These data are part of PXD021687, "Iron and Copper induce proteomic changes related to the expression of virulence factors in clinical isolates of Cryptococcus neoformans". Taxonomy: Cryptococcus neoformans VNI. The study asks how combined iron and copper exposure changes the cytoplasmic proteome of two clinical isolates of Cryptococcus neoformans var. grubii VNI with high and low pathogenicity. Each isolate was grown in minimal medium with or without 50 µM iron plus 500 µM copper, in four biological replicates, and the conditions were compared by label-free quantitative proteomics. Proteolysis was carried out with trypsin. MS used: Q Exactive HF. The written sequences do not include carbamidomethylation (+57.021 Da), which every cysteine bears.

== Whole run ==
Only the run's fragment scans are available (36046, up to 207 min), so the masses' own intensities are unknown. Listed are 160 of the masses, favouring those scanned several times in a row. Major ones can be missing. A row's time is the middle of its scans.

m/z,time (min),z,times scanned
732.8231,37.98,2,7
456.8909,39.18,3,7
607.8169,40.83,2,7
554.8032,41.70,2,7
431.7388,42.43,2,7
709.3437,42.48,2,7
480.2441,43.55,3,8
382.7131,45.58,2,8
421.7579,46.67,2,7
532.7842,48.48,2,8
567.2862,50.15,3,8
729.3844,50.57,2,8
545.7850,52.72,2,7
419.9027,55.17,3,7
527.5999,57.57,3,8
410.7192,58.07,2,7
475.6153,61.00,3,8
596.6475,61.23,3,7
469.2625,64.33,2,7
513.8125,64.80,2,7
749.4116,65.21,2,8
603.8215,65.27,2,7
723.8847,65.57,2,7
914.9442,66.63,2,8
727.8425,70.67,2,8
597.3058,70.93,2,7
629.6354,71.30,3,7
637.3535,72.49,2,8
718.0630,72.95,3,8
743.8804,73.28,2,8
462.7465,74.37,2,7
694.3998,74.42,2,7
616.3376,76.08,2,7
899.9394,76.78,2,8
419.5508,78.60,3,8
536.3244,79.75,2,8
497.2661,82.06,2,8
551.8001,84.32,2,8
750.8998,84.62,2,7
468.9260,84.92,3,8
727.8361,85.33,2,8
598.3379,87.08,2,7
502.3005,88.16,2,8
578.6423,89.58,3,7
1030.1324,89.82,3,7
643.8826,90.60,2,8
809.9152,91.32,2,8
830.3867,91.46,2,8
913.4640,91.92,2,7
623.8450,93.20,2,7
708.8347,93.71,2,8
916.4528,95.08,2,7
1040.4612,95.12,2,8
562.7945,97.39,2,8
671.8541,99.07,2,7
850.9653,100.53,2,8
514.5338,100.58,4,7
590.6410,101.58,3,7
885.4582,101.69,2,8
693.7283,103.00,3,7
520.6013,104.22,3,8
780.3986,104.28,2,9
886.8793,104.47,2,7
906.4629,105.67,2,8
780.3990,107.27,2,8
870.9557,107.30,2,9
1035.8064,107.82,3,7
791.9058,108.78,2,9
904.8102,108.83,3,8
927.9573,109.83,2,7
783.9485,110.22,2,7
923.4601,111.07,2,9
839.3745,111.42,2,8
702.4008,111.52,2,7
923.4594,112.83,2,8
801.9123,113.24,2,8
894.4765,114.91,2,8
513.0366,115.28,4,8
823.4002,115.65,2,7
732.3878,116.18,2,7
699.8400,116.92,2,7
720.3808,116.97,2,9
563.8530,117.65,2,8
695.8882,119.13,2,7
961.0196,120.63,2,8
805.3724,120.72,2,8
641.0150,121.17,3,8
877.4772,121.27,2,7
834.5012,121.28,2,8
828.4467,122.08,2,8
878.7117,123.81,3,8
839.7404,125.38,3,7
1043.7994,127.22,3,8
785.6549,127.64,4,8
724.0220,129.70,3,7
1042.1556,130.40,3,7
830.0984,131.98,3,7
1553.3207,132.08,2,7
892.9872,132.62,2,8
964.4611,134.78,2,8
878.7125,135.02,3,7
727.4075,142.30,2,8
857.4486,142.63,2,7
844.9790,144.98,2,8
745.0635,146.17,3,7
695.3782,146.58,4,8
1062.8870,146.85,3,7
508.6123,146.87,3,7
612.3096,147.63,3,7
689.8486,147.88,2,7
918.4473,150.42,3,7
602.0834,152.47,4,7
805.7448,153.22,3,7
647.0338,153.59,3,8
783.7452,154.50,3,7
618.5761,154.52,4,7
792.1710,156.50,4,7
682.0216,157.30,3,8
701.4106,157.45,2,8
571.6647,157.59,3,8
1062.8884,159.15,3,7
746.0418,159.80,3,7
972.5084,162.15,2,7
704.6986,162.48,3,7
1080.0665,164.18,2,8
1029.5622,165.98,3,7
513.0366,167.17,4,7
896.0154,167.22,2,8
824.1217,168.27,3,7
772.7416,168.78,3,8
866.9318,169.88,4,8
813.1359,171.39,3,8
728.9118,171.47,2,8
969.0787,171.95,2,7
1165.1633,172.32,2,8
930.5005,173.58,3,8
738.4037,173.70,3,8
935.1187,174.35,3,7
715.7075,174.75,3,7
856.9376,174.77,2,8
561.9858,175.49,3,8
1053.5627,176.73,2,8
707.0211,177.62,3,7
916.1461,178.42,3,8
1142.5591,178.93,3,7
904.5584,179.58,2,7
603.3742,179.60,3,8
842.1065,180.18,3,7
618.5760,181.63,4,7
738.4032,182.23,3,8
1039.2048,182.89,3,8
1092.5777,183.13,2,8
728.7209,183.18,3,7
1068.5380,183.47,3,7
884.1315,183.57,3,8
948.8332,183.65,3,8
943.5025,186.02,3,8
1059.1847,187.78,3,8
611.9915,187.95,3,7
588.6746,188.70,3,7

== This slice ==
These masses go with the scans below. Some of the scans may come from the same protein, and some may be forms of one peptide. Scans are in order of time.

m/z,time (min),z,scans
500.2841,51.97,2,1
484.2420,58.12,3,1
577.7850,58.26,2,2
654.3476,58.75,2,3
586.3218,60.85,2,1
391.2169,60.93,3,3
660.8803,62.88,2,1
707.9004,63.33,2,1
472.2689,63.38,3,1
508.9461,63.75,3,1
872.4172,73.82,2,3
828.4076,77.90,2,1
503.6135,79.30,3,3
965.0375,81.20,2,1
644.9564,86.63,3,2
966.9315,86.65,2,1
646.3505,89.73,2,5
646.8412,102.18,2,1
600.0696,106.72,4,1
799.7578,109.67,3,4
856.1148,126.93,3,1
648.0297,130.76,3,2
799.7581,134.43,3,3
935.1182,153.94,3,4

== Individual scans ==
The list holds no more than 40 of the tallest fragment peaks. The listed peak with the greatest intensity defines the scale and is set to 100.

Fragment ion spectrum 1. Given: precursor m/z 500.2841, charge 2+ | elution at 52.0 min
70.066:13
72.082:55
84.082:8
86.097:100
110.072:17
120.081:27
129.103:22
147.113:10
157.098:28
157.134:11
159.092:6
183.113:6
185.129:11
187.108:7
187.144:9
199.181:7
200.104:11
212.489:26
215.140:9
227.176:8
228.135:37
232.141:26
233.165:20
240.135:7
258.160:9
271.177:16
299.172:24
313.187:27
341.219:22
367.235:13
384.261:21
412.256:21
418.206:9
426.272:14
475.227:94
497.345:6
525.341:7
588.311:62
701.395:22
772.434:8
Likeliest peptide: VGAALLGADGR
Confidence: confident, 99%
Labelled peaks:
| m/z | ion |
|---|---|
| 72.082 | V immonium |
| 86.097 | L/I immonium |
| 129.103 | a2+ |
| 157.098 | b2+ |
| 157.134 | internal AL-CO |
| 185.129 | internal AL |
| 199.181 | internal LL-CO |
| 200.104 | internal GAA |
| 227.176 | internal LL |
| 228.135 | b3+ |
| 232.141 | y2+ |
| 271.177 | a4+ |
| 299.172 | b4+ |
| 313.187 | internal GAAL |
| 384.261 | a5+ |
| 412.256 | b5+ |
| 418.206 | y4+ |
| 475.227 | y5+ |
| 497.345 | a6+ |
| 525.341 | b6+ |
| 588.311 | y6+ |
| 701.395 | y7+ |
| 772.434 | y8+ |

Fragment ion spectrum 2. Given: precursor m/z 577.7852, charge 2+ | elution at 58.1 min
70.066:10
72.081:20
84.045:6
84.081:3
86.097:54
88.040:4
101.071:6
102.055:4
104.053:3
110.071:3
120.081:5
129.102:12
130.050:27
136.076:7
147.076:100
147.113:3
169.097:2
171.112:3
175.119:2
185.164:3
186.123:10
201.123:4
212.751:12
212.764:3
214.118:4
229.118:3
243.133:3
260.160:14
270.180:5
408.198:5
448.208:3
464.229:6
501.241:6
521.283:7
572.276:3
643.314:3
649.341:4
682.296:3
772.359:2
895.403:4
Likeliest peptide: NVGHIQMDIQ
Confidence: confident, 99%
Labelled peaks:
| m/z | ion |
|---|---|
| 72.081 | V immonium |
| 84.045 | Q-NH3 immonium |
| 86.097 | L/I immonium |
| 88.040 | D immonium |
| 101.071 | Q immonium |
| 104.053 | M immonium |
| 110.071 | H immonium |
| 130.050 | y1-NH3+ |
| 147.076 | y1+ |
| 186.123 | a2+ |
| 201.123 | internal DI-CO |
| 214.118 | b2+ |
| 229.118 | internal DI |
| 243.133 | y2-NH3+ |
| 260.160 | y2+ |
| 408.198 | b4+ |
| 448.208 | b8++ |
| 521.283 | b5+ |
| 649.341 | b6+ |
| 895.403 | b8+ |

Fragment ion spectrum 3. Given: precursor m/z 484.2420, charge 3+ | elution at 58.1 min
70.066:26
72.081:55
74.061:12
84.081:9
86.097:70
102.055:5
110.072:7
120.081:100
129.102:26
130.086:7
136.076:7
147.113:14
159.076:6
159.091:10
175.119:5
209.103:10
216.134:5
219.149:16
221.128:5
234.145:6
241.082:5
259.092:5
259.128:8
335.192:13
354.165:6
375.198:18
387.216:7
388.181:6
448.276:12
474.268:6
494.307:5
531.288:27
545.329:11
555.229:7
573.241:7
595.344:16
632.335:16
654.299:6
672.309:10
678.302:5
Likeliest peptide: FVRDCPMLEGVK
Confidence: fairly confident, 90%
Labelled peaks:
| m/z | ion |
|---|---|
| 70.066 | P immonium |
| 72.081 | V immonium |
| 74.061 | y1++ |
| 84.081 | K-NH3 immonium |
| 86.097 | L/I immonium |
| 102.055 | E immonium |
| 120.081 | F immonium |
| 129.102 | y1-H2O+ |
| 130.086 | y1-NH3+ |
| 147.113 | y1+ |
| 219.149 | a2+ |
| 387.216 | y7++ |
| 388.181 | b6++ |
| 545.329 | y5+ |
| 678.302 | b5+ |

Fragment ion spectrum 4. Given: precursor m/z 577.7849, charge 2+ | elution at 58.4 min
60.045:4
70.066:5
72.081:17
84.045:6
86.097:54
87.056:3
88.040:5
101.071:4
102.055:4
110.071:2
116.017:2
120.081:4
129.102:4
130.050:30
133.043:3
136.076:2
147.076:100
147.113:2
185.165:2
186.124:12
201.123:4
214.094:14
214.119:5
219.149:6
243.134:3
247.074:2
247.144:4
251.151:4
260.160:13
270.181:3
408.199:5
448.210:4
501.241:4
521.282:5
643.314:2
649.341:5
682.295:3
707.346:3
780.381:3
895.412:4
The same precursor as scan 2 and at about the same time. The peaks in common include that scan's b2+, b4+, b5+, b6+, b8+, b8++, y1+ and y2+.
Likeliest peptide: NVGHIQMDIQ
Confidence: confident, 99%
Labelled peaks:
| m/z | ion |
|---|---|
| 72.081 | V immonium |
| 84.045 | Q-NH3 immonium |
| 86.097 | L/I immonium |
| 87.056 | a1+ |
| 88.040 | D immonium |
| 101.071 | Q immonium |
| 110.071 | H immonium |
| 130.050 | y1-NH3+ |
| 147.076 | y1+ |
| 186.124 | a2+ |
| 214.119 | b2+ |
| 243.134 | y2-NH3+ |
| 247.074 | internal MD |
| 251.151 | internal HI |
| 260.160 | y2+ |
| 408.199 | b4+ |
| 448.210 | b8++ |
| 521.282 | b5+ |
| 649.341 | b6+ |
| 780.381 | b7+ |
| 895.412 | b8+ |

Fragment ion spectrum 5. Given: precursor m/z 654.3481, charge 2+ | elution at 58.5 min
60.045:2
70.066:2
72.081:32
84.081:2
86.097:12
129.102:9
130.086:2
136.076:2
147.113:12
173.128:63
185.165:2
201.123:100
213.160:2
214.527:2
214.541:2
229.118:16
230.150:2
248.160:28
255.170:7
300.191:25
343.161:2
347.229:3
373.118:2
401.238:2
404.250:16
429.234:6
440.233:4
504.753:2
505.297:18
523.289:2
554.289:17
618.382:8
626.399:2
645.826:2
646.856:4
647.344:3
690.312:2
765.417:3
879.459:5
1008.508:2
Likeliest peptide: SLVENM(ox)ITGVTK
Confidence: confident, 99%
Labelled peaks:
| m/z | ion |
|---|---|
| 60.045 | a1+ |
| 72.081 | V immonium |
| 84.081 | K-NH3 immonium |
| 86.097 | L/I immonium |
| 129.102 | y1-H2O+ |
| 130.086 | y1-NH3+ |
| 147.113 | y1+ |
| 173.128 | a2+ |
| 185.165 | internal LV-CO |
| 201.123 | b2+ |
| 213.160 | internal LV |
| 229.118 | internal VE |
| 230.150 | y2-H2O+ |
| 248.160 | y2+ |
| 300.191 | b3+ |
| 343.161 | internal VEN |
| 347.229 | y3+ |
| 401.238 | a4+ |
| 404.250 | y4+ |
| 429.234 | b4+ |
| 440.233 | y8++ |
| 504.753 | y9++ |
| 505.297 | y5+ |
| 554.289 | y10++ |
| 618.382 | y6+ |
| 690.312 | b6+ |
| 765.417 | y7+ |
| 879.459 | y8+ |
| 1008.508 | y9+ |

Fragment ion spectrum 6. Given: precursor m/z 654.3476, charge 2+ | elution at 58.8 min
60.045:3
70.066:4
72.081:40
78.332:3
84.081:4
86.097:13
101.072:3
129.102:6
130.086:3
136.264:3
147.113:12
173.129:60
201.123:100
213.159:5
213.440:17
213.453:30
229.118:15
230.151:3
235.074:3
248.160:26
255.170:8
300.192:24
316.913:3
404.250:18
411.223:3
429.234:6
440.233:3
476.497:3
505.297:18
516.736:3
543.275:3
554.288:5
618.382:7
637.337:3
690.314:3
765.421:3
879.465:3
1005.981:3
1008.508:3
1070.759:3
Same precursor as scan 5 and at about the same time. The peaks in common include that scan's y4+, y5+, y6+, y7+, y8+, y8++, y9+ and y10++.
Likeliest peptide: SLVENM(ox)ITGVTK
Confidence: confident, 99%
Labelled peaks:
| m/z | ion |
|---|---|
| 60.045 | a1+ |
| 72.081 | V immonium |
| 84.081 | K-NH3 immonium |
| 86.097 | L/I immonium |
| 129.102 | y1-H2O+ |
| 130.086 | y1-NH3+ |
| 147.113 | y1+ |
| 173.129 | a2+ |
| 201.123 | b2+ |
| 213.159 | internal LV |
| 229.118 | internal VE |
| 230.151 | y2-H2O+ |
| 248.160 | y2+ |
| 300.192 | b3+ |
| 404.250 | y4+ |
| 411.223 | b4-H2O+ |
| 429.234 | b4+ |
| 440.233 | y8++ |
| 505.297 | y5+ |
| 543.275 | b5+ |
| 554.288 | y10++ |
| 618.382 | y6+ |
| 690.314 | b6+ |
| 765.421 | y7+ |
| 879.465 | y8+ |
| 1008.508 | y9+ |

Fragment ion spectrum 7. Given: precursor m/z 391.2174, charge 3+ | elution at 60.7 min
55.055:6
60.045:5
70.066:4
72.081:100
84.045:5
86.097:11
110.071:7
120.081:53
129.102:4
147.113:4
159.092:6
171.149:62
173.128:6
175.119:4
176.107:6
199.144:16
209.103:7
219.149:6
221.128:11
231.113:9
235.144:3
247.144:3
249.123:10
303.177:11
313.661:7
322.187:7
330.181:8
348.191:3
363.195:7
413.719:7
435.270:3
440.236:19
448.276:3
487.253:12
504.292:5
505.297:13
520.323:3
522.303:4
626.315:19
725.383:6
Likeliest peptide: VVFTVWHGAR
Confidence: confident, 99%
Labelled peaks:
| m/z | ion |
|---|---|
| 72.081 | V immonium |
| 110.071 | H immonium |
| 120.081 | F immonium |
| 159.092 | W immonium |
| 171.149 | a2+ |
| 175.119 | y1+ |
| 199.144 | b2+ |
| 219.149 | internal VF-CO |
| 221.128 | internal FT-CO |
| 231.113 | internal FT-H2O |
| 247.144 | internal VF |
| 249.123 | internal FT |
| 303.177 | y3+ |
| 313.661 | y5++ |
| 330.181 | internal VFT-H2O |
| 348.191 | internal VFT |
| 363.195 | y6++ |
| 413.719 | y7++ |
| 440.236 | y4+ |
| 487.253 | y8++ |
| 626.315 | y5+ |
| 725.383 | y6+ |
Probably co-isolated: AHILSFGSTLK, charge 3, m/z 391.89; its peaks: y1+ 147.113, b2+ 209.103, b3+ 322.187, b4+ 435.270, y4+ 448.276, y5+ 505.297, b5+ 522.303

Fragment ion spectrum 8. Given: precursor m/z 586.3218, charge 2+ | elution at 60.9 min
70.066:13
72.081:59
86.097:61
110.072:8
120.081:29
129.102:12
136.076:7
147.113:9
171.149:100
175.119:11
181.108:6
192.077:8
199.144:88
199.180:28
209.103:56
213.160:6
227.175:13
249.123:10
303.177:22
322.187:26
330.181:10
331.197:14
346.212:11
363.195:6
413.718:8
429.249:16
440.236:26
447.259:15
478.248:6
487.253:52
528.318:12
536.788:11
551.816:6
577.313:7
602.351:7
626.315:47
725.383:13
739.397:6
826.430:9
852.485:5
Same neutral mass as scan 7, at another charge and at about the same time. Shared peaks include that scan's y1+, y3+, y4+, y5+, y6+, y6++, y7++ and y8++.
Likeliest peptide: VVFTVWHGAR
Confidence: confident, 99%
Labelled peaks:
| m/z | ion |
|---|---|
| 72.081 | V immonium |
| 110.072 | H immonium |
| 120.081 | F immonium |
| 171.149 | a2+ |
| 175.119 | y1+ |
| 199.144 | b2+ |
| 249.123 | internal FT |
| 303.177 | y3+ |
| 346.212 | b3+ |
| 363.195 | y6++ |
| 413.718 | y7++ |
| 429.249 | b4-H2O+ |
| 440.236 | y4+ |
| 447.259 | b4+ |
| 478.248 | y8-H2O++ |
| 487.253 | y8++ |
| 528.318 | b5-H2O+ |
| 536.788 | y9++ |
| 577.313 | precursor-H2O++ |
| 626.315 | y5+ |
| 725.383 | y6+ |
| 826.430 | y7+ |

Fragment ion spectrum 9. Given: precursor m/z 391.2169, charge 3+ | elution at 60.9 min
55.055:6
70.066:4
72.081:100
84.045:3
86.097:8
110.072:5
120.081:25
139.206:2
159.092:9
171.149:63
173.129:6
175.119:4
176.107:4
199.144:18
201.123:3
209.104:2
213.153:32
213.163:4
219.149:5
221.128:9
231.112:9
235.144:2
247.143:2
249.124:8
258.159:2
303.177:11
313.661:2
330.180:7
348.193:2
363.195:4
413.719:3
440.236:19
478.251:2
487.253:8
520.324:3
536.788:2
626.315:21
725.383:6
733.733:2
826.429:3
The same neutral mass as scan 8, in a different charge state and at about the same time. Shared peaks include that scan's y4+, y5+, y6+, y6++, y7+, y7++, y8++ and y9++.
Likeliest peptide: VVFTVWHGAR
Confidence: confident, 99%
Labelled peaks:
| m/z | ion |
|---|---|
| 72.081 | V immonium |
| 110.072 | H immonium |
| 120.081 | F immonium |
| 159.092 | W immonium |
| 171.149 | a2+ |
| 173.129 | internal TV-CO |
| 175.119 | y1+ |
| 199.144 | b2+ |
| 201.123 | internal TV |
| 219.149 | internal VF-CO |
| 221.128 | internal FT-CO |
| 231.112 | internal FT-H2O |
| 247.143 | internal VF |
| 249.124 | internal FT |
| 303.177 | y3+ |
| 313.661 | y5++ |
| 330.180 | internal VFT-H2O |
| 348.193 | internal VFT |
| 363.195 | y6++ |
| 413.719 | y7++ |
| 440.236 | y4+ |
| 478.251 | y8-H2O++ |
| 487.253 | y8++ |
| 536.788 | y9++ |
| 626.315 | y5+ |
| 725.383 | y6+ |
| 826.429 | y7+ |

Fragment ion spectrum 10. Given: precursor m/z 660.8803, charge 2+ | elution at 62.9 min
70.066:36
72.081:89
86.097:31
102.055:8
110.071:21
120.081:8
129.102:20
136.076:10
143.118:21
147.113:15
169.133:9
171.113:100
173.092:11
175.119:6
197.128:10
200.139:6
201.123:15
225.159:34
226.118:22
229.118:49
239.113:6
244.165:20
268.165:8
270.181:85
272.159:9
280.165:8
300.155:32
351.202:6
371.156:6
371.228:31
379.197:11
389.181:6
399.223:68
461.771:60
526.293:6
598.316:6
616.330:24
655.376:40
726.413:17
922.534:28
Likeliest peptide: VAVEPVAPSNLPK
Confidence: confident, 99%
Labelled peaks:
| m/z | ion |
|---|---|
| 70.066 | P immonium |
| 72.081 | V immonium |
| 86.097 | L/I immonium |
| 102.055 | E immonium |
| 129.102 | y1-H2O+ |
| 143.118 | a2+ |
| 147.113 | y1+ |
| 169.133 | internal PV-CO |
| 171.113 | b2+ |
| 197.128 | internal PV |
| 201.123 | internal VE-CO |
| 229.118 | internal VE |
| 244.165 | y2+ |
| 268.165 | internal PVA |
| 270.181 | b3+ |
| 300.155 | internal AVE |
| 371.228 | a4+ |
| 399.223 | b4+ |
| 461.771 | y9++ |
| 526.293 | y10++ |
| 655.376 | y6+ |
| 726.413 | y7+ |
| 922.534 | y9+ |

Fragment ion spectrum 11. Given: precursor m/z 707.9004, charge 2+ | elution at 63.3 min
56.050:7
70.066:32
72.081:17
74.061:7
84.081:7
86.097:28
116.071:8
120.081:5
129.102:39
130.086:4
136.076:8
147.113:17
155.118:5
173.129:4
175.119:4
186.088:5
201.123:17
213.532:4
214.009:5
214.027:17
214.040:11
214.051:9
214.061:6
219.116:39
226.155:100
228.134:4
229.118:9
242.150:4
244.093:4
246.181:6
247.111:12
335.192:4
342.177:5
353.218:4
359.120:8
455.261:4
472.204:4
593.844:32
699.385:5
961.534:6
Likeliest peptide: DIPKPGSPLYTVK
Confidence: fairly confident, 90%
Labelled peaks:
| m/z | ion |
|---|---|
| 70.066 | P immonium |
| 72.081 | V immonium |
| 74.061 | T immonium |
| 84.081 | K-NH3 immonium |
| 86.097 | L/I immonium |
| 129.102 | y1-H2O+ |
| 130.086 | y1-NH3+ |
| 136.076 | Y immonium |
| 147.113 | y1+ |
| 201.123 | a2+ |
| 229.118 | b2+ |
| 246.181 | y2+ |
| 593.844 | y11++ |
| 699.385 | precursor-NH3++ |
| 961.534 | y9+ |

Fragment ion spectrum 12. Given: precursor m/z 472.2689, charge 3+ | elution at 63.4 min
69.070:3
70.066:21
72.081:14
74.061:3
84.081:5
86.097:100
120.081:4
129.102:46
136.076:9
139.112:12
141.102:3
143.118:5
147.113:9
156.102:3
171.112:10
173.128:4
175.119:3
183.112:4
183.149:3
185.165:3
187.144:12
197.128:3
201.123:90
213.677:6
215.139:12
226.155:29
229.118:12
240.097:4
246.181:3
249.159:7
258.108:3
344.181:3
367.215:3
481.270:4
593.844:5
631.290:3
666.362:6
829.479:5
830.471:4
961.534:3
The same neutral mass as scan 11, at another charge and at about the same time. Shared peaks include scan 11's b2+, y1+, y2+, y9+ and y11++.
Likeliest peptide: DIPKPGSPLYTVK
Confidence: fairly confident, 90%
Labelled peaks:
| m/z | ion |
|---|---|
| 70.066 | P immonium |
| 72.081 | V immonium |
| 74.061 | y1++ |
| 84.081 | K-NH3 immonium |
| 86.097 | L/I immonium |
| 129.102 | y1-H2O+ |
| 136.076 | Y immonium |
| 147.113 | y1+ |
| 201.123 | a2+ |
| 226.155 | internal PK |
| 229.118 | b2+ |
| 246.181 | y2+ |
| 481.270 | y9++ |
| 593.844 | y11++ |
| 961.534 | y9+ |

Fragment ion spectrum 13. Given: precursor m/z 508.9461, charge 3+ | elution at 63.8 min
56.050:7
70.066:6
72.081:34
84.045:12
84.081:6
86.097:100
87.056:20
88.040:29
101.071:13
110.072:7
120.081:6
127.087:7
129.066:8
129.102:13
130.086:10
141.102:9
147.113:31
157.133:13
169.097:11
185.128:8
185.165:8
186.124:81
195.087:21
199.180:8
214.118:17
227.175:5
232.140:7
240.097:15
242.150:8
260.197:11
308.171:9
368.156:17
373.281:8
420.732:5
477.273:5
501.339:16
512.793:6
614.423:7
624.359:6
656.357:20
Likeliest peptide: NVGHIQM(ox)DIQLIK
Confidence: confident, 99%
Labelled peaks:
| m/z | ion |
|---|---|
| 72.081 | V immonium |
| 84.045 | Q-NH3 immonium |
| 84.081 | K-NH3 immonium |
| 86.097 | L/I immonium |
| 87.056 | a1+ |
| 88.040 | D immonium |
| 101.071 | Q immonium |
| 110.072 | H immonium |
| 129.102 | y1-H2O+ |
| 130.086 | y1-NH3+ |
| 147.113 | y1+ |
| 186.124 | a2+ |
| 195.087 | internal GH |
| 199.180 | internal LI-CO |
| 214.118 | b2+ |
| 227.175 | internal LI |
| 242.150 | internal IQ |
| 260.197 | y2+ |
| 308.171 | internal GHI |
| 373.281 | y3+ |
| 501.339 | y4+ |
| 614.423 | y5+ |
| 624.359 | y11-CH4SO++ |
| 656.357 | y11++ |

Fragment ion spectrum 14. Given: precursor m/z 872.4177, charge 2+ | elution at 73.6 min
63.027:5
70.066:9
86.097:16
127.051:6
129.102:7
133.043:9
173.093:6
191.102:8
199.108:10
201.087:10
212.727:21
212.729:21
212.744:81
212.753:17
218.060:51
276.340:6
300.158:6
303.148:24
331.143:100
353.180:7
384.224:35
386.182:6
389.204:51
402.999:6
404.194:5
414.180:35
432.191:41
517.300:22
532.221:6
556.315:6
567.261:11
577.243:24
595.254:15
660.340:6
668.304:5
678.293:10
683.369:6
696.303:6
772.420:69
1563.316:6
Likeliest peptide: CGLTYTFEPGTKPTTA
Confidence: confident, 99%
Labelled peaks:
| m/z | ion |
|---|---|
| 70.066 | P immonium |
| 86.097 | L/I immonium |
| 133.043 | a1+ |
| 173.093 | y2-H2O+ |
| 191.102 | y2+ |
| 199.108 | internal PT |
| 218.060 | b2+ |
| 300.158 | internal PTT |
| 303.148 | a3+ |
| 331.143 | b3+ |
| 384.224 | internal PGTK |
| 389.204 | y4+ |
| 404.194 | a4+ |
| 414.180 | b4-H2O+ |
| 432.191 | b4+ |
| 517.300 | y5+ |
| 567.261 | a5+ |
| 577.243 | b5-H2O+ |
| 595.254 | b5+ |
| 668.304 | a6+ |
| 678.293 | b6-H2O+ |
| 696.303 | b6+ |
| 772.420 | y8+ |

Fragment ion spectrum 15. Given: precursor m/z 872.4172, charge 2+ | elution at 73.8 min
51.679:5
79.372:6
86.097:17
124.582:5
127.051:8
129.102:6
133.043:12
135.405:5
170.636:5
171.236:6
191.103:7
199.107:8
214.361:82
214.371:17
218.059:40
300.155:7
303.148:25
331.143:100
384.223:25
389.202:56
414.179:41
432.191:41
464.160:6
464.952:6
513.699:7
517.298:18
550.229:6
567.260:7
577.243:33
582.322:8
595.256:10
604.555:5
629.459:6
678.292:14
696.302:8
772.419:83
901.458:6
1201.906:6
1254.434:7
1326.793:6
The same precursor as scan 14 and at about the same time. Recurring here: scan 14's b3+, b4+, b5+, b6+, y2+, y4+, y5+ and y8+.
Likeliest peptide: CGLTYTFEPGTKPTTA
Confidence: confident, 99%
Labelled peaks:
| m/z | ion |
|---|---|
| 86.097 | L/I immonium |
| 133.043 | a1+ |
| 191.103 | y2+ |
| 199.107 | internal PT |
| 218.059 | b2+ |
| 300.155 | internal PTT |
| 303.148 | a3+ |
| 331.143 | b3+ |
| 384.223 | internal PGTK |
| 389.202 | y4+ |
| 414.179 | b4-H2O+ |
| 432.191 | b4+ |
| 517.298 | y5+ |
| 567.260 | a5+ |
| 577.243 | b5-H2O+ |
| 582.322 | internal PGTKPT |
| 595.256 | b5+ |
| 678.292 | b6-H2O+ |
| 696.302 | b6+ |
| 772.419 | y8+ |
| 901.458 | y9+ |

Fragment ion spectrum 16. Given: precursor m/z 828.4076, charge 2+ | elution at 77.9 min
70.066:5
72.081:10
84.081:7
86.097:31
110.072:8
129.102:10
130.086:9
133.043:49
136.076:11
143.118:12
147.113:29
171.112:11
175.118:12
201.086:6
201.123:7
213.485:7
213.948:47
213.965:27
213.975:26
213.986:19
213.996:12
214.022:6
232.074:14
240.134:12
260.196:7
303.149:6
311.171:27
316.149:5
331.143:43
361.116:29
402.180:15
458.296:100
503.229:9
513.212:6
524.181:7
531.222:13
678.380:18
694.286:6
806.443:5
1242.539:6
Likeliest peptide: GLCAEYGVQGYPTIK
Confidence: confident, 99%
Labelled peaks:
| m/z | ion |
|---|---|
| 70.066 | P immonium |
| 72.081 | V immonium |
| 84.081 | K-NH3 immonium |
| 86.097 | L/I immonium |
| 129.102 | y1-H2O+ |
| 130.086 | y1-NH3+ |
| 133.043 | C(cam) immonium |
| 136.076 | Y immonium |
| 143.118 | a2+ |
| 147.113 | y1+ |
| 171.112 | b2+ |
| 201.086 | internal AE |
| 232.074 | internal CA |
| 260.196 | y2+ |
| 303.149 | a3+ |
| 331.143 | b3+ |
| 361.116 | internal CAE |
| 402.180 | b4+ |
| 458.296 | y4+ |
| 503.229 | a5+ |
| 513.212 | b5-H2O+ |
| 524.181 | internal CAEY |
| 531.222 | b5+ |
| 678.380 | y6+ |
| 694.286 | b6+ |
| 806.443 | y7+ |

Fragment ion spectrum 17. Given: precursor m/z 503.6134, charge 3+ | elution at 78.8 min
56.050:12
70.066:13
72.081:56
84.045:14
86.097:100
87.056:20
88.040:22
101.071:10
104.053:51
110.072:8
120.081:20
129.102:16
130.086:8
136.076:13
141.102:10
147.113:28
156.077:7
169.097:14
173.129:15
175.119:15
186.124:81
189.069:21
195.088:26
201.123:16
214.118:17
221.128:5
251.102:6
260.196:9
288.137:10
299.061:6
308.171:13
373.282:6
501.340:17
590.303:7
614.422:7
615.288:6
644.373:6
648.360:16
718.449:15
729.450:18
Relative to scan 13, this peptide measures about 16.00 Da lighter. The peaks in common include scan 13's b2+, y1+, y2+, y3+, y4+ and y5+. Shifted by that mass, divided by the ion's charge: scan 13's y11++ to 648.360.
Likeliest peptide: NVGHIQMDIQLIK
Confidence: confident, 99%
Labelled peaks:
| m/z | ion |
|---|---|
| 72.081 | V immonium |
| 84.045 | Q-NH3 immonium |
| 86.097 | L/I immonium |
| 87.056 | a1+ |
| 88.040 | D immonium |
| 101.071 | Q immonium |
| 104.053 | M immonium |
| 110.072 | H immonium |
| 129.102 | y1-H2O+ |
| 130.086 | y1-NH3+ |
| 147.113 | y1+ |
| 186.124 | a2+ |
| 195.088 | internal GH |
| 214.118 | b2+ |
| 260.196 | y2+ |
| 308.171 | internal GHI |
| 373.282 | y3+ |
| 501.340 | y4+ |
| 614.422 | y5+ |
| 648.360 | y11++ |
| 729.450 | y6+ |

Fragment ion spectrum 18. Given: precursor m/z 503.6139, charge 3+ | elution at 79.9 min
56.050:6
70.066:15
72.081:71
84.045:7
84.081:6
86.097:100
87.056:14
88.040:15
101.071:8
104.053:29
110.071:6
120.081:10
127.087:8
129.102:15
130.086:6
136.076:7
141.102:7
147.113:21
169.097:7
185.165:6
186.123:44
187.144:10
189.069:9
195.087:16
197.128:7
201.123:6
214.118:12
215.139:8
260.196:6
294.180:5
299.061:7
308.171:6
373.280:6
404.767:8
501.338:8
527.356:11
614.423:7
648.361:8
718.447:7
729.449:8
The same precursor as scan 17. The peaks in common include scan 17's b2+, y1+, y2+, y3+, y4+, y5+, y6+ and y11++.
Likeliest peptide: NVGHIQMDIQLIK
Confidence: confident, 99%
Labelled peaks:
| m/z | ion |
|---|---|
| 72.081 | V immonium |
| 84.045 | Q-NH3 immonium |
| 84.081 | K-NH3 immonium |
| 86.097 | L/I immonium |
| 87.056 | a1+ |
| 88.040 | D immonium |
| 101.071 | Q immonium |
| 104.053 | M immonium |
| 110.071 | H immonium |
| 129.102 | y1-H2O+ |
| 130.086 | y1-NH3+ |
| 147.113 | y1+ |
| 186.123 | a2+ |
| 187.144 | y3++ |
| 195.087 | internal GH |
| 214.118 | b2+ |
| 260.196 | y2+ |
| 308.171 | internal GHI |
| 373.280 | y3+ |
| 501.338 | y4+ |
| 614.423 | y5+ |
| 648.361 | y11++ |
| 729.449 | y6+ |

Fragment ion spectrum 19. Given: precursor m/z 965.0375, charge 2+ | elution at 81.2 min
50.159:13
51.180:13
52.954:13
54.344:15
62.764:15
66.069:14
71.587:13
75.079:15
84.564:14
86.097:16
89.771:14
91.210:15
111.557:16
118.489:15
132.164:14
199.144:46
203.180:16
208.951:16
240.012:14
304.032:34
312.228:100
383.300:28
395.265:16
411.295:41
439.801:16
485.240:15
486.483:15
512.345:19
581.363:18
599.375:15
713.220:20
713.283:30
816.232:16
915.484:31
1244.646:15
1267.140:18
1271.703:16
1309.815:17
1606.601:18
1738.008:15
Likeliest peptide: VVLVTSGGTTVPLESNTVR
Confidence: fairly confident, 90%
Labelled peaks:
| m/z | ion |
|---|---|
| 86.097 | L/I immonium |
| 199.144 | b2+ |
| 312.228 | b3+ |
| 383.300 | a4+ |
| 411.295 | b4+ |
| 512.345 | b5+ |
| 581.363 | b6-H2O+ |
| 599.375 | b6+ |
| 915.484 | y8+ |

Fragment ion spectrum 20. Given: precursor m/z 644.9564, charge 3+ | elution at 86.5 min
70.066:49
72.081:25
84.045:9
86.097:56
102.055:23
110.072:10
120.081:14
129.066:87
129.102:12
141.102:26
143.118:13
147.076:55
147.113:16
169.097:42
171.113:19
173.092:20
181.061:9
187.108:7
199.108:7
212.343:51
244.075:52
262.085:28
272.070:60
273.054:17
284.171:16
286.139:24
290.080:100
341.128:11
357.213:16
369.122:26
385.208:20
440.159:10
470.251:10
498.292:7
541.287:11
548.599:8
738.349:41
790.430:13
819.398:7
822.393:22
Likeliest peptide: ECPAPTCGAGIFMAWHK
Confidence: fairly confident, 90%
Labelled peaks:
| m/z | ion |
|---|---|
| 70.066 | P immonium |
| 84.045 | E-H2O immonium |
| 86.097 | L/I immonium |
| 102.055 | a1+ |
| 110.072 | H immonium |
| 120.081 | F immonium |
| 129.066 | internal GA |
| 129.102 | y1-H2O+ |
| 141.102 | internal PA-CO |
| 147.113 | y1+ |
| 169.097 | internal PA |
| 199.108 | internal PT |
| 262.085 | a2+ |
| 272.070 | b2-H2O+ |
| 284.171 | y2+ |
| 290.080 | b2+ |
| 369.122 | b3-H2O+ |
| 440.159 | b4-H2O+ |
| 470.251 | y3+ |
| 541.287 | y4+ |
| 548.599 | y15+++ |
| 738.349 | y13++ |
| 819.398 | y6+ |
| 822.393 | y15++ |
Probably co-isolated: VADVIGSDLLGTK, charge 2, m/z 644.36; its peaks: b2+ 171.113, b3+ 286.139, b4+ 385.208, b5+ 498.292, y8+ 790.430

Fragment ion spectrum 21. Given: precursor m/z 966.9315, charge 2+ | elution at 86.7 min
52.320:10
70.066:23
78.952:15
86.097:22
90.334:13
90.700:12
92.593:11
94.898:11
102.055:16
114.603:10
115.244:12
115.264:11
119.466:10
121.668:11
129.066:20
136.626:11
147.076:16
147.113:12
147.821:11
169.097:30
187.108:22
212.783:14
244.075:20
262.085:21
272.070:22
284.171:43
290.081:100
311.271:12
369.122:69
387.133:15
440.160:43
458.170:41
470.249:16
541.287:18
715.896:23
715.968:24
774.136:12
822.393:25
Same neutral mass as scan 20, at another charge and at about the same time. Recurring here: scan 20's b2+, y1+, y2+, y3+, y4+ and y15++.
Likeliest peptide: ECPAPTCGAGIFMAWHK
Confidence: fairly confident, 90%
Labelled peaks:
| m/z | ion |
|---|---|
| 70.066 | P immonium |
| 86.097 | L/I immonium |
| 102.055 | a1+ |
| 129.066 | internal GA |
| 147.113 | y1+ |
| 169.097 | internal PA |
| 262.085 | a2+ |
| 272.070 | b2-H2O+ |
| 284.171 | y2+ |
| 290.081 | b2+ |
| 369.122 | b3-H2O+ |
| 387.133 | b3+ |
| 440.160 | b4-H2O+ |
| 458.170 | b4+ |
| 470.249 | y3+ |
| 541.287 | y4+ |
| 822.393 | y15++ |

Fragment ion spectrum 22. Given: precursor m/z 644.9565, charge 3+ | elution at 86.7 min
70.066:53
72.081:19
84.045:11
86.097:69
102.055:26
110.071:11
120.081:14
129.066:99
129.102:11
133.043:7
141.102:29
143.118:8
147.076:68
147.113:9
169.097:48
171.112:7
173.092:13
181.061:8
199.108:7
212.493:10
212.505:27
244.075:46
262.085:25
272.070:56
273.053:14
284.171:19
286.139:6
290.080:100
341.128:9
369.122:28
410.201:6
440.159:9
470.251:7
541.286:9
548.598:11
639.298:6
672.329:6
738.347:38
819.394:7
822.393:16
The same precursor as scan 20 and at about the same time. Shared peaks include that scan's y1+, y2+, y3+, y4+, y6+, y13++, y15++ and y15+++.
Likeliest peptide: ECPAPTCGAGIFMAWHK
Confidence: confident, 99%
Labelled peaks:
| m/z | ion |
|---|---|
| 70.066 | P immonium |
| 84.045 | E-H2O immonium |
| 86.097 | L/I immonium |
| 102.055 | a1+ |
| 110.071 | H immonium |
| 120.081 | F immonium |
| 129.066 | internal GA |
| 129.102 | y1-H2O+ |
| 133.043 | C(cam) immonium |
| 141.102 | internal PA-CO |
| 143.118 | internal GI-CO |
| 147.113 | y1+ |
| 169.097 | internal PA |
| 171.112 | internal GI |
| 199.108 | internal PT |
| 262.085 | a2+ |
| 272.070 | b2-H2O+ |
| 284.171 | y2+ |
| 290.080 | b2+ |
| 369.122 | b3-H2O+ |
| 410.201 | y6++ |
| 440.159 | b4-H2O+ |
| 470.251 | y3+ |
| 541.286 | y4+ |
| 548.598 | y15+++ |
| 639.298 | y11++ |
| 672.329 | y5+ |
| 738.347 | y13++ |
| 819.394 | y6+ |
| 822.393 | y15++ |

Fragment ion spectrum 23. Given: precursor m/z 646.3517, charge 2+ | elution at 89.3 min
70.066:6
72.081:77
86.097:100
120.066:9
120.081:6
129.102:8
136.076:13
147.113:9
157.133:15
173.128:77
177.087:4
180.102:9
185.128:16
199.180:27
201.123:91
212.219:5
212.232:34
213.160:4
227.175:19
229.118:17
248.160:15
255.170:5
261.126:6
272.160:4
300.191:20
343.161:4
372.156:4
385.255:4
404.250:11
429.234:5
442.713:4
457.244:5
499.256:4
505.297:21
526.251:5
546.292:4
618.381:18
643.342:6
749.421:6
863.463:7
Compared with scan 6, this peptide measures about 15.99 Da lighter. Shared peaks include scan 6's b2+, b3+, b4+, y1+, y2+, y4+, y5+ and y6+. Shifted by that mass, divided by the ion's charge: that scan's y7+ to 749.421, y8+ to 863.463, y10++ to 546.292.
Likeliest peptide: SLVENMITGVTK
Confidence: confident, 99%
Labelled peaks:
| m/z | ion |
|---|---|
| 72.081 | V immonium |
| 86.097 | L/I immonium |
| 129.102 | y1-H2O+ |
| 147.113 | y1+ |
| 173.128 | a2+ |
| 201.123 | b2+ |
| 213.160 | internal LV |
| 229.118 | internal VE |
| 248.160 | y2+ |
| 272.160 | internal ITG |
| 300.191 | b3+ |
| 343.161 | internal VEN |
| 404.250 | y4+ |
| 429.234 | b4+ |
| 505.297 | y5+ |
| 526.251 | b5-NH3+ |
| 546.292 | y10++ |
| 618.381 | y6+ |
| 749.421 | y7+ |
| 863.463 | y8+ |

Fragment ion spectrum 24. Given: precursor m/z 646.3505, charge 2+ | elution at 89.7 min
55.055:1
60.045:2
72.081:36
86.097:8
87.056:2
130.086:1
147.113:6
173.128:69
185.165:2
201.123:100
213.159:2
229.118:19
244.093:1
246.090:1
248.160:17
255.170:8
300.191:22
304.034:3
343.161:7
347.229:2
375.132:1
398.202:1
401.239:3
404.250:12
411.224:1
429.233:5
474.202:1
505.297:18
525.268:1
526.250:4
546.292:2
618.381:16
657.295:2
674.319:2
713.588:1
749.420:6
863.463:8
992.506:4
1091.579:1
Same precursor as scan 23 and at about the same time. Recurring here: scan 23's y1+, y2+, y4+, y5+, y6+, y7+, y8+ and y10++.
Likeliest peptide: SLVENMITGVTK
Confidence: confident, 99%
Labelled peaks:
| m/z | ion |
|---|---|
| 60.045 | a1+ |
| 72.081 | V immonium |
| 86.097 | L/I immonium |
| 87.056 | N immonium |
| 130.086 | y1-NH3+ |
| 147.113 | y1+ |
| 173.128 | a2+ |
| 185.165 | internal LV-CO |
| 201.123 | b2+ |
| 213.159 | internal LV |
| 229.118 | internal VE |
| 244.093 | internal EN |
| 246.090 | internal NM |
| 248.160 | y2+ |
| 300.191 | b3+ |
| 343.161 | internal VEN |
| 347.229 | y3+ |
| 375.132 | internal ENM |
| 401.239 | a4+ |
| 404.250 | y4+ |
| 411.224 | b4-H2O+ |
| 429.233 | b4+ |
| 474.202 | internal VENM |
| 505.297 | y5+ |
| 525.268 | b5-H2O+ |
| 526.250 | b5-NH3+ |
| 546.292 | y10++ |
| 618.381 | y6+ |
| 657.295 | b6-NH3+ |
| 674.319 | b6+ |
| 749.420 | y7+ |
| 863.463 | y8+ |
| 992.506 | y9+ |
| 1091.579 | y10+ |

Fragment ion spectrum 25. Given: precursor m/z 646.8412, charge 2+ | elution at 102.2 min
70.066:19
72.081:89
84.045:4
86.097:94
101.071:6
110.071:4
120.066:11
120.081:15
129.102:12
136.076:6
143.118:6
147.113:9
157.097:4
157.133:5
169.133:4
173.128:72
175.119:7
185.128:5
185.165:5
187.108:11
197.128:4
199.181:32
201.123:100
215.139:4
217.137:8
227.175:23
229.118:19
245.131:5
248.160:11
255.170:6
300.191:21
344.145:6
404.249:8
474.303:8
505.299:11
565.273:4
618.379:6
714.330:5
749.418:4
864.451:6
Compared with scan 23, this peptide measures about 0.98 Da heavier. Recurring here: scan 23's b2+, b3+, y1+, y2+, y4+, y5+, y6+ and y7+. Shifted by that mass: that scan's y8+ to 864.451.
Likeliest peptide: SLVEN(deam)MITGVTK
Confidence: confident, 99%
Labelled peaks:
| m/z | ion |
|---|---|
| 72.081 | V immonium |
| 84.045 | E-H2O immonium |
| 86.097 | L/I immonium |
| 129.102 | y1-H2O+ |
| 147.113 | y1+ |
| 157.097 | internal GV |
| 173.128 | a2+ |
| 197.128 | internal IT-H2O |
| 201.123 | b2+ |
| 215.139 | internal IT |
| 217.137 | internal MI-CO |
| 229.118 | internal VE |
| 245.131 | internal MI |
| 248.160 | y2+ |
| 300.191 | b3+ |
| 344.145 | internal VEN(deam) |
| 404.249 | y4+ |
| 505.299 | y5+ |
| 618.379 | y6+ |
| 749.418 | y7+ |
| 864.451 | y8+ |

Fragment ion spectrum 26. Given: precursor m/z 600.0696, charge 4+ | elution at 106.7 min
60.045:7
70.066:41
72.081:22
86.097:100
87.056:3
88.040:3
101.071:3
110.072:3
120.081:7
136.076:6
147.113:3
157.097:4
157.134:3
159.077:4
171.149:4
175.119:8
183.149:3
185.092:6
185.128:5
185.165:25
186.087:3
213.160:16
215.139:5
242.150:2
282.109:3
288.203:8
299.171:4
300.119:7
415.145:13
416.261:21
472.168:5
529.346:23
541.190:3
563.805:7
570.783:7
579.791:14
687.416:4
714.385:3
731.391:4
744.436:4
Likeliest peptide: LVYAHFPINALPSDDGSALQIR
Confidence: fairly confident, 90%
Labelled peaks:
| m/z | ion |
|---|---|
| 60.045 | S immonium |
| 70.066 | P immonium |
| 72.081 | V immonium |
| 86.097 | L/I immonium |
| 87.056 | N immonium |
| 88.040 | D immonium |
| 101.071 | Q immonium |
| 110.072 | H immonium |
| 120.081 | F immonium |
| 136.076 | Y immonium |
| 157.097 | internal PS-CO |
| 157.134 | internal AL-CO |
| 159.077 | internal SA |
| 175.119 | y1+ |
| 185.092 | internal PS |
| 185.128 | internal AL |
| 185.165 | a2+ |
| 186.087 | internal NA |
| 213.160 | b2+ |
| 242.150 | internal LQ |
| 282.109 | internal PSD-H2O |
| 288.203 | y2+ |
| 299.171 | internal INA |
| 300.119 | internal PSD |
| 415.145 | internal PSDD |
| 416.261 | y3+ |
| 472.168 | internal PSDDG |
| 529.346 | y4+ |
| 563.805 | b10++ |
| 570.783 | y11-H2O++ |
| 579.791 | y11++ |
| 687.416 | y6+ |
| 731.391 | b6+ |
| 744.436 | y7+ |

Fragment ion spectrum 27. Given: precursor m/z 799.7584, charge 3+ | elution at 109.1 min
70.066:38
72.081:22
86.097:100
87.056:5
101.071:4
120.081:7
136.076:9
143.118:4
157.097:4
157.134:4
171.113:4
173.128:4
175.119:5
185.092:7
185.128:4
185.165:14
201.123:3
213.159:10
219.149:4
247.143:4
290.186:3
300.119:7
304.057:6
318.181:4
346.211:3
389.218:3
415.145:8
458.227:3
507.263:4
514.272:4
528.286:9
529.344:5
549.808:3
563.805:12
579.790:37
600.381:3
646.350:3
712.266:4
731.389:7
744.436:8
Same neutral mass as scan 26, in a different charge state, but 2 min later. Shared peaks include scan 26's b2+, b6+, b10++, y1+, y4+, y7+ and y11++.
Likeliest peptide: LVYAHFPINALPSDDGSALQIR
Confidence: fairly confident, 90%
Labelled peaks:
| m/z | ion |
|---|---|
| 70.066 | P immonium |
| 72.081 | V immonium |
| 86.097 | L/I immonium |
| 87.056 | N immonium |
| 101.071 | Q immonium |
| 120.081 | F immonium |
| 136.076 | Y immonium |
| 157.097 | internal PS-CO |
| 157.134 | internal AL-CO |
| 175.119 | y1+ |
| 185.092 | internal PS |
| 185.128 | internal AL |
| 185.165 | a2+ |
| 213.159 | b2+ |
| 300.119 | internal PSD |
| 415.145 | internal PSDD |
| 528.286 | b9++ |
| 529.344 | y4+ |
| 563.805 | b10++ |
| 579.790 | y11++ |
| 600.381 | y5+ |
| 731.389 | b6+ |
| 744.436 | y7+ |

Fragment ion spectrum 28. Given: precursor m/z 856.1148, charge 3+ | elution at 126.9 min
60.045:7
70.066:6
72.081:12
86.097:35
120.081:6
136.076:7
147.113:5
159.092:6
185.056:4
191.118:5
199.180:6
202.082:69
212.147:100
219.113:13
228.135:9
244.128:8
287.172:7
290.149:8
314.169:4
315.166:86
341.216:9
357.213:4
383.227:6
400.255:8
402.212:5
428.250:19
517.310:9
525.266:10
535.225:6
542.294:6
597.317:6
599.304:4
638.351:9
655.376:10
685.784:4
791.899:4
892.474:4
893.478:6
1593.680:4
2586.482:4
Likeliest peptide: SNLINIIDTPGHANFVDEVASIAR
Confidence: fairly confident, 90%
Labelled peaks:
| m/z | ion |
|---|---|
| 60.045 | a1+ |
| 70.066 | P immonium |
| 72.081 | V immonium |
| 86.097 | L/I immonium |
| 120.081 | F immonium |
| 185.056 | b2-NH3+ |
| 202.082 | b2+ |
| 228.135 | internal NL |
| 287.172 | a3+ |
| 315.166 | b3+ |
| 341.216 | internal NLI |
| 400.255 | a4+ |
| 428.250 | b4+ |
| 517.310 | y5+ |
| 525.266 | b5-NH3+ |
| 542.294 | b5+ |
| 655.376 | b6+ |
| 791.899 | y15++ |

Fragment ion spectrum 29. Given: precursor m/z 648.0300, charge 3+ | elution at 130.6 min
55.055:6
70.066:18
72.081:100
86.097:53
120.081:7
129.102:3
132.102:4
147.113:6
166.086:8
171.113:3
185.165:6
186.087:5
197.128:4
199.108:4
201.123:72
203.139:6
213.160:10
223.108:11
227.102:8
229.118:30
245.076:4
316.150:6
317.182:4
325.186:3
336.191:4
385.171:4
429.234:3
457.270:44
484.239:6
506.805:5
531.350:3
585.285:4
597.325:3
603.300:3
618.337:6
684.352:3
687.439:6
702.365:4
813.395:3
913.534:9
Likeliest peptide: DISSVESLVVPEGVTVAIK
Confidence: fairly confident, 90%
Labelled peaks:
| m/z | ion |
|---|---|
| 70.066 | P immonium |
| 72.081 | V immonium |
| 86.097 | L/I immonium |
| 129.102 | y1-H2O+ |
| 147.113 | y1+ |
| 171.113 | internal VA |
| 185.165 | internal LV-CO |
| 197.128 | internal VP |
| 199.108 | internal PE-CO |
| 201.123 | a2+ |
| 213.160 | internal LV |
| 227.102 | internal PE |
| 229.118 | b2+ |
| 316.150 | b3+ |
| 385.171 | b4-H2O+ |
| 429.234 | internal VESL |
| 457.270 | y9++ |
| 484.239 | b5-H2O+ |
| 506.805 | y10++ |
| 531.350 | y5+ |
| 687.439 | y7+ |
| 813.395 | b8-H2O+ |
| 913.534 | y9+ |

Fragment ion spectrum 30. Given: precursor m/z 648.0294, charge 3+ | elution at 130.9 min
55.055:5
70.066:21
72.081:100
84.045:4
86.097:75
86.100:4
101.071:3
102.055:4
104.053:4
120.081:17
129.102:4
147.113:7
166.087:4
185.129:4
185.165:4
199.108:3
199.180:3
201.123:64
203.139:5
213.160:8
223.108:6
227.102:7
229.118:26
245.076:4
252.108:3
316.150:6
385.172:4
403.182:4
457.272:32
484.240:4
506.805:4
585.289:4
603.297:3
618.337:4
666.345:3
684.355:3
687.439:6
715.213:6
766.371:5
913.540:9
The same precursor as scan 29 and at about the same time. The peaks in common include that scan's b2+, b3+, y1+, y7+, y9+, y9++ and y10++.
Likeliest peptide: DISSVESLVVPEGVTVAIK
Confidence: fairly confident, 90%
Labelled peaks:
| m/z | ion |
|---|---|
| 70.066 | P immonium |
| 72.081 | V immonium |
| 84.045 | E-H2O immonium |
| 86.097 | L/I immonium |
| 102.055 | E immonium |
| 129.102 | y1-H2O+ |
| 147.113 | y1+ |
| 185.129 | internal AI |
| 185.165 | internal LV-CO |
| 199.108 | internal PE-CO |
| 201.123 | a2+ |
| 213.160 | internal LV |
| 227.102 | internal PE |
| 229.118 | b2+ |
| 316.150 | b3+ |
| 385.172 | b4-H2O+ |
| 403.182 | b4+ |
| 457.272 | y9++ |
| 484.240 | b5-H2O+ |
| 506.805 | y10++ |
| 687.439 | y7+ |
| 913.540 | y9+ |

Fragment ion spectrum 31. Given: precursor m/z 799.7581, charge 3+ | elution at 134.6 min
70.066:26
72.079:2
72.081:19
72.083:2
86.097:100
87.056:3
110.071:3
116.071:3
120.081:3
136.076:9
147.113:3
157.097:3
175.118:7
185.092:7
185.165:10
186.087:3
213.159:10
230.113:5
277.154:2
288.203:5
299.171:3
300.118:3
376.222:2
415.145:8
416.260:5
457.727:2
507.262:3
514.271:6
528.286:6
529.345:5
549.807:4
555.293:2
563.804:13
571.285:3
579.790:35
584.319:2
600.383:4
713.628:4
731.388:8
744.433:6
The same precursor as scan 27, but 26 min later. The peaks in common include scan 27's b6+, b9++, b10++, y1+, y4+, y5+, y7+ and y11++.
Likeliest peptide: LVYAHFPINALPSDDGSALQIR
Confidence: confident, 99%
Labelled peaks:
| m/z | ion |
|---|---|
| 70.066 | P immonium |
| 72.081 | V immonium |
| 86.097 | L/I immonium |
| 87.056 | N immonium |
| 110.071 | H immonium |
| 120.081 | F immonium |
| 136.076 | Y immonium |
| 157.097 | internal PS-CO |
| 175.118 | y1+ |
| 185.092 | internal PS |
| 185.165 | a2+ |
| 186.087 | internal NA |
| 213.159 | b2+ |
| 288.203 | y2+ |
| 299.171 | internal INA |
| 300.118 | internal PSD |
| 376.222 | b3+ |
| 415.145 | internal PSDD |
| 416.260 | y3+ |
| 528.286 | b9++ |
| 529.345 | y4+ |
| 555.293 | b10-NH3++ |
| 563.804 | b10++ |
| 579.790 | y11++ |
| 584.319 | b5+ |
| 600.383 | y5+ |
| 731.388 | b6+ |
| 744.433 | y7+ |

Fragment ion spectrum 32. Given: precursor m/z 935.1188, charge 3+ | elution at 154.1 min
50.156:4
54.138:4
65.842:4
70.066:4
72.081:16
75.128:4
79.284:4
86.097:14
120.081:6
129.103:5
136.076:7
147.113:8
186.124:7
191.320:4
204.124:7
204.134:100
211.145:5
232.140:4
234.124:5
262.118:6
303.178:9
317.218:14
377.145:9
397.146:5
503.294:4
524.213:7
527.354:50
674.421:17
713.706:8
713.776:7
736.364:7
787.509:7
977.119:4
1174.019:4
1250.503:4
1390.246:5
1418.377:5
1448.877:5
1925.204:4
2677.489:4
Likeliest peptide: IGEGCVVEECM(ox)IGEGVVIGHGCKIGK
Confidence: tentative, 60%
Runners-up: NGHSPSEAFNETVEEATQSLFPLIGK picked at isotope +1 - doubtful, 15%; anything else - doubtful, 25%
Labelled peaks, assuming the first:
| m/z | ion |
|---|---|
| 72.081 | V immonium |
| 86.097 | L/I immonium |
| 129.103 | y1-H2O+ |
| 147.113 | y1+ |
| 186.124 | y2-H2O+ |
| 204.134 | y2+ |
| 303.178 | y5++ |
| 317.218 | y3+ |

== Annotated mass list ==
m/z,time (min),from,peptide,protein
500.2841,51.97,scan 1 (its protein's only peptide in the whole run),VGAALLGADGR,Cytidine deaminase (J9VQ32) (rests on one peptide)
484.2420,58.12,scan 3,FVRDCPMLEGVK,Large subunit ribosomal protein L9e (J9VDR3)
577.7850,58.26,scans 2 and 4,NVGHIQMDIQ,Large subunit ribosomal protein L9e (J9VDR3)
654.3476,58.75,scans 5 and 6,SLVENM(ox)ITGVTK,Large subunit ribosomal protein L9e (J9VDR3)
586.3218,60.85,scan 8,VVFTVWHGAR,Large subunit ribosomal protein L9e (J9VDR3)
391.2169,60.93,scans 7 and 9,VVFTVWHGAR,Large subunit ribosomal protein L9e (J9VDR3)
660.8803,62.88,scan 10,VAVEPVAPSNLPK,U5 small nuclear ribonucleoprotein component (J9VTL0)
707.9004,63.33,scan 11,DIPKPGSPLYTVK,U5 small nuclear ribonucleoprotein component (J9VTL0)
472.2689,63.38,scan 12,DIPKPGSPLYTVK,U5 small nuclear ribonucleoprotein component (J9VTL0)
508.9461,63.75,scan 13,NVGHIQM(ox)DIQLIK,Large subunit ribosomal protein L9e (J9VDR3)
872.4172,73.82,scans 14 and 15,CGLTYTFEPGTKPTTA,Small subunit ribosomal protein S27Ae (J9VL49)
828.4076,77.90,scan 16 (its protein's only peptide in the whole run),GLCAEYGVQGYPTIK,Protein disulfide-isomerase (J9VPY2) (rests on one peptide)
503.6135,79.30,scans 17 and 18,NVGHIQMDIQLIK,Large subunit ribosomal protein L9e (J9VDR3)
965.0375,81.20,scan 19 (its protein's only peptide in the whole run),VVLVTSGGTTVPLESNTVR,Phosphopantothenate-cysteine ligase (J9VMX0) (rests on one peptide)
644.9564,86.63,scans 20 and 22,ECPAPTCGAGIFMAWHK,Small subunit ribosomal protein S27Ae (J9VL49)
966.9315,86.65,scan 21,ECPAPTCGAGIFMAWHK,Small subunit ribosomal protein S27Ae (J9VL49)
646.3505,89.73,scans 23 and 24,SLVENMITGVTK,Large subunit ribosomal protein L9e (J9VDR3)
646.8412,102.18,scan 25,SLVEN(deam)MITGVTK,Large subunit ribosomal protein L9e (J9VDR3)
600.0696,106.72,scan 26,LVYAHFPINALPSDDGSALQIR,Large subunit ribosomal protein L9e (J9VDR3)
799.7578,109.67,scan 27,LVYAHFPINALPSDDGSALQIR,Large subunit ribosomal protein L9e (J9VDR3)
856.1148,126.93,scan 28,SNLINIIDTPGHANFVDEVASIAR,U5 small nuclear ribonucleoprotein component (J9VTL0)
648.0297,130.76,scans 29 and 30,DISSVESLVVPEGVTVAIK,Large subunit ribosomal protein L9e (J9VDR3)
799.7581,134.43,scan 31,LVYAHFPINALPSDDGSALQIR,Large subunit ribosomal protein L9e (J9VDR3)
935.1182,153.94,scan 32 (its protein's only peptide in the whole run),IGEGCVVEECM(ox)IGEGVVIGHGCKIGK (uncertain),"Translation initiation factor eIF2B subunit epsilon (J9VEZ7), if the peptide is right (rests on one peptide)"

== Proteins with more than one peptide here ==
- Scans 2, 3, 4, 5, 6, 7, 8, 9, 13, 17, 18, 23, 24, 25, 26, 27, 29, 30 and 31: 7 peptides of Large subunit ribosomal protein L9e (CNAG_00034, J9VDR3). These scans cover residues 3-21, 37-49, 56-65, 76-87, 95-116 and 123-134 of its 191 residues.
- Scans 10, 11, 12 and 28: 3 peptides of U5 small nuclear ribonucleoprotein component (CNAG_01091, J9VTL0). These scans cover residues 221-244, 614-626 and 884-896 of its 995 residues.
- Scans 14, 15, 20, 21 and 22: 2 peptides of Small subunit ribosomal protein S27Ae (CNAG_01181, J9VL49). These scans cover residues 120-136 and 144-159 of its 159 residues.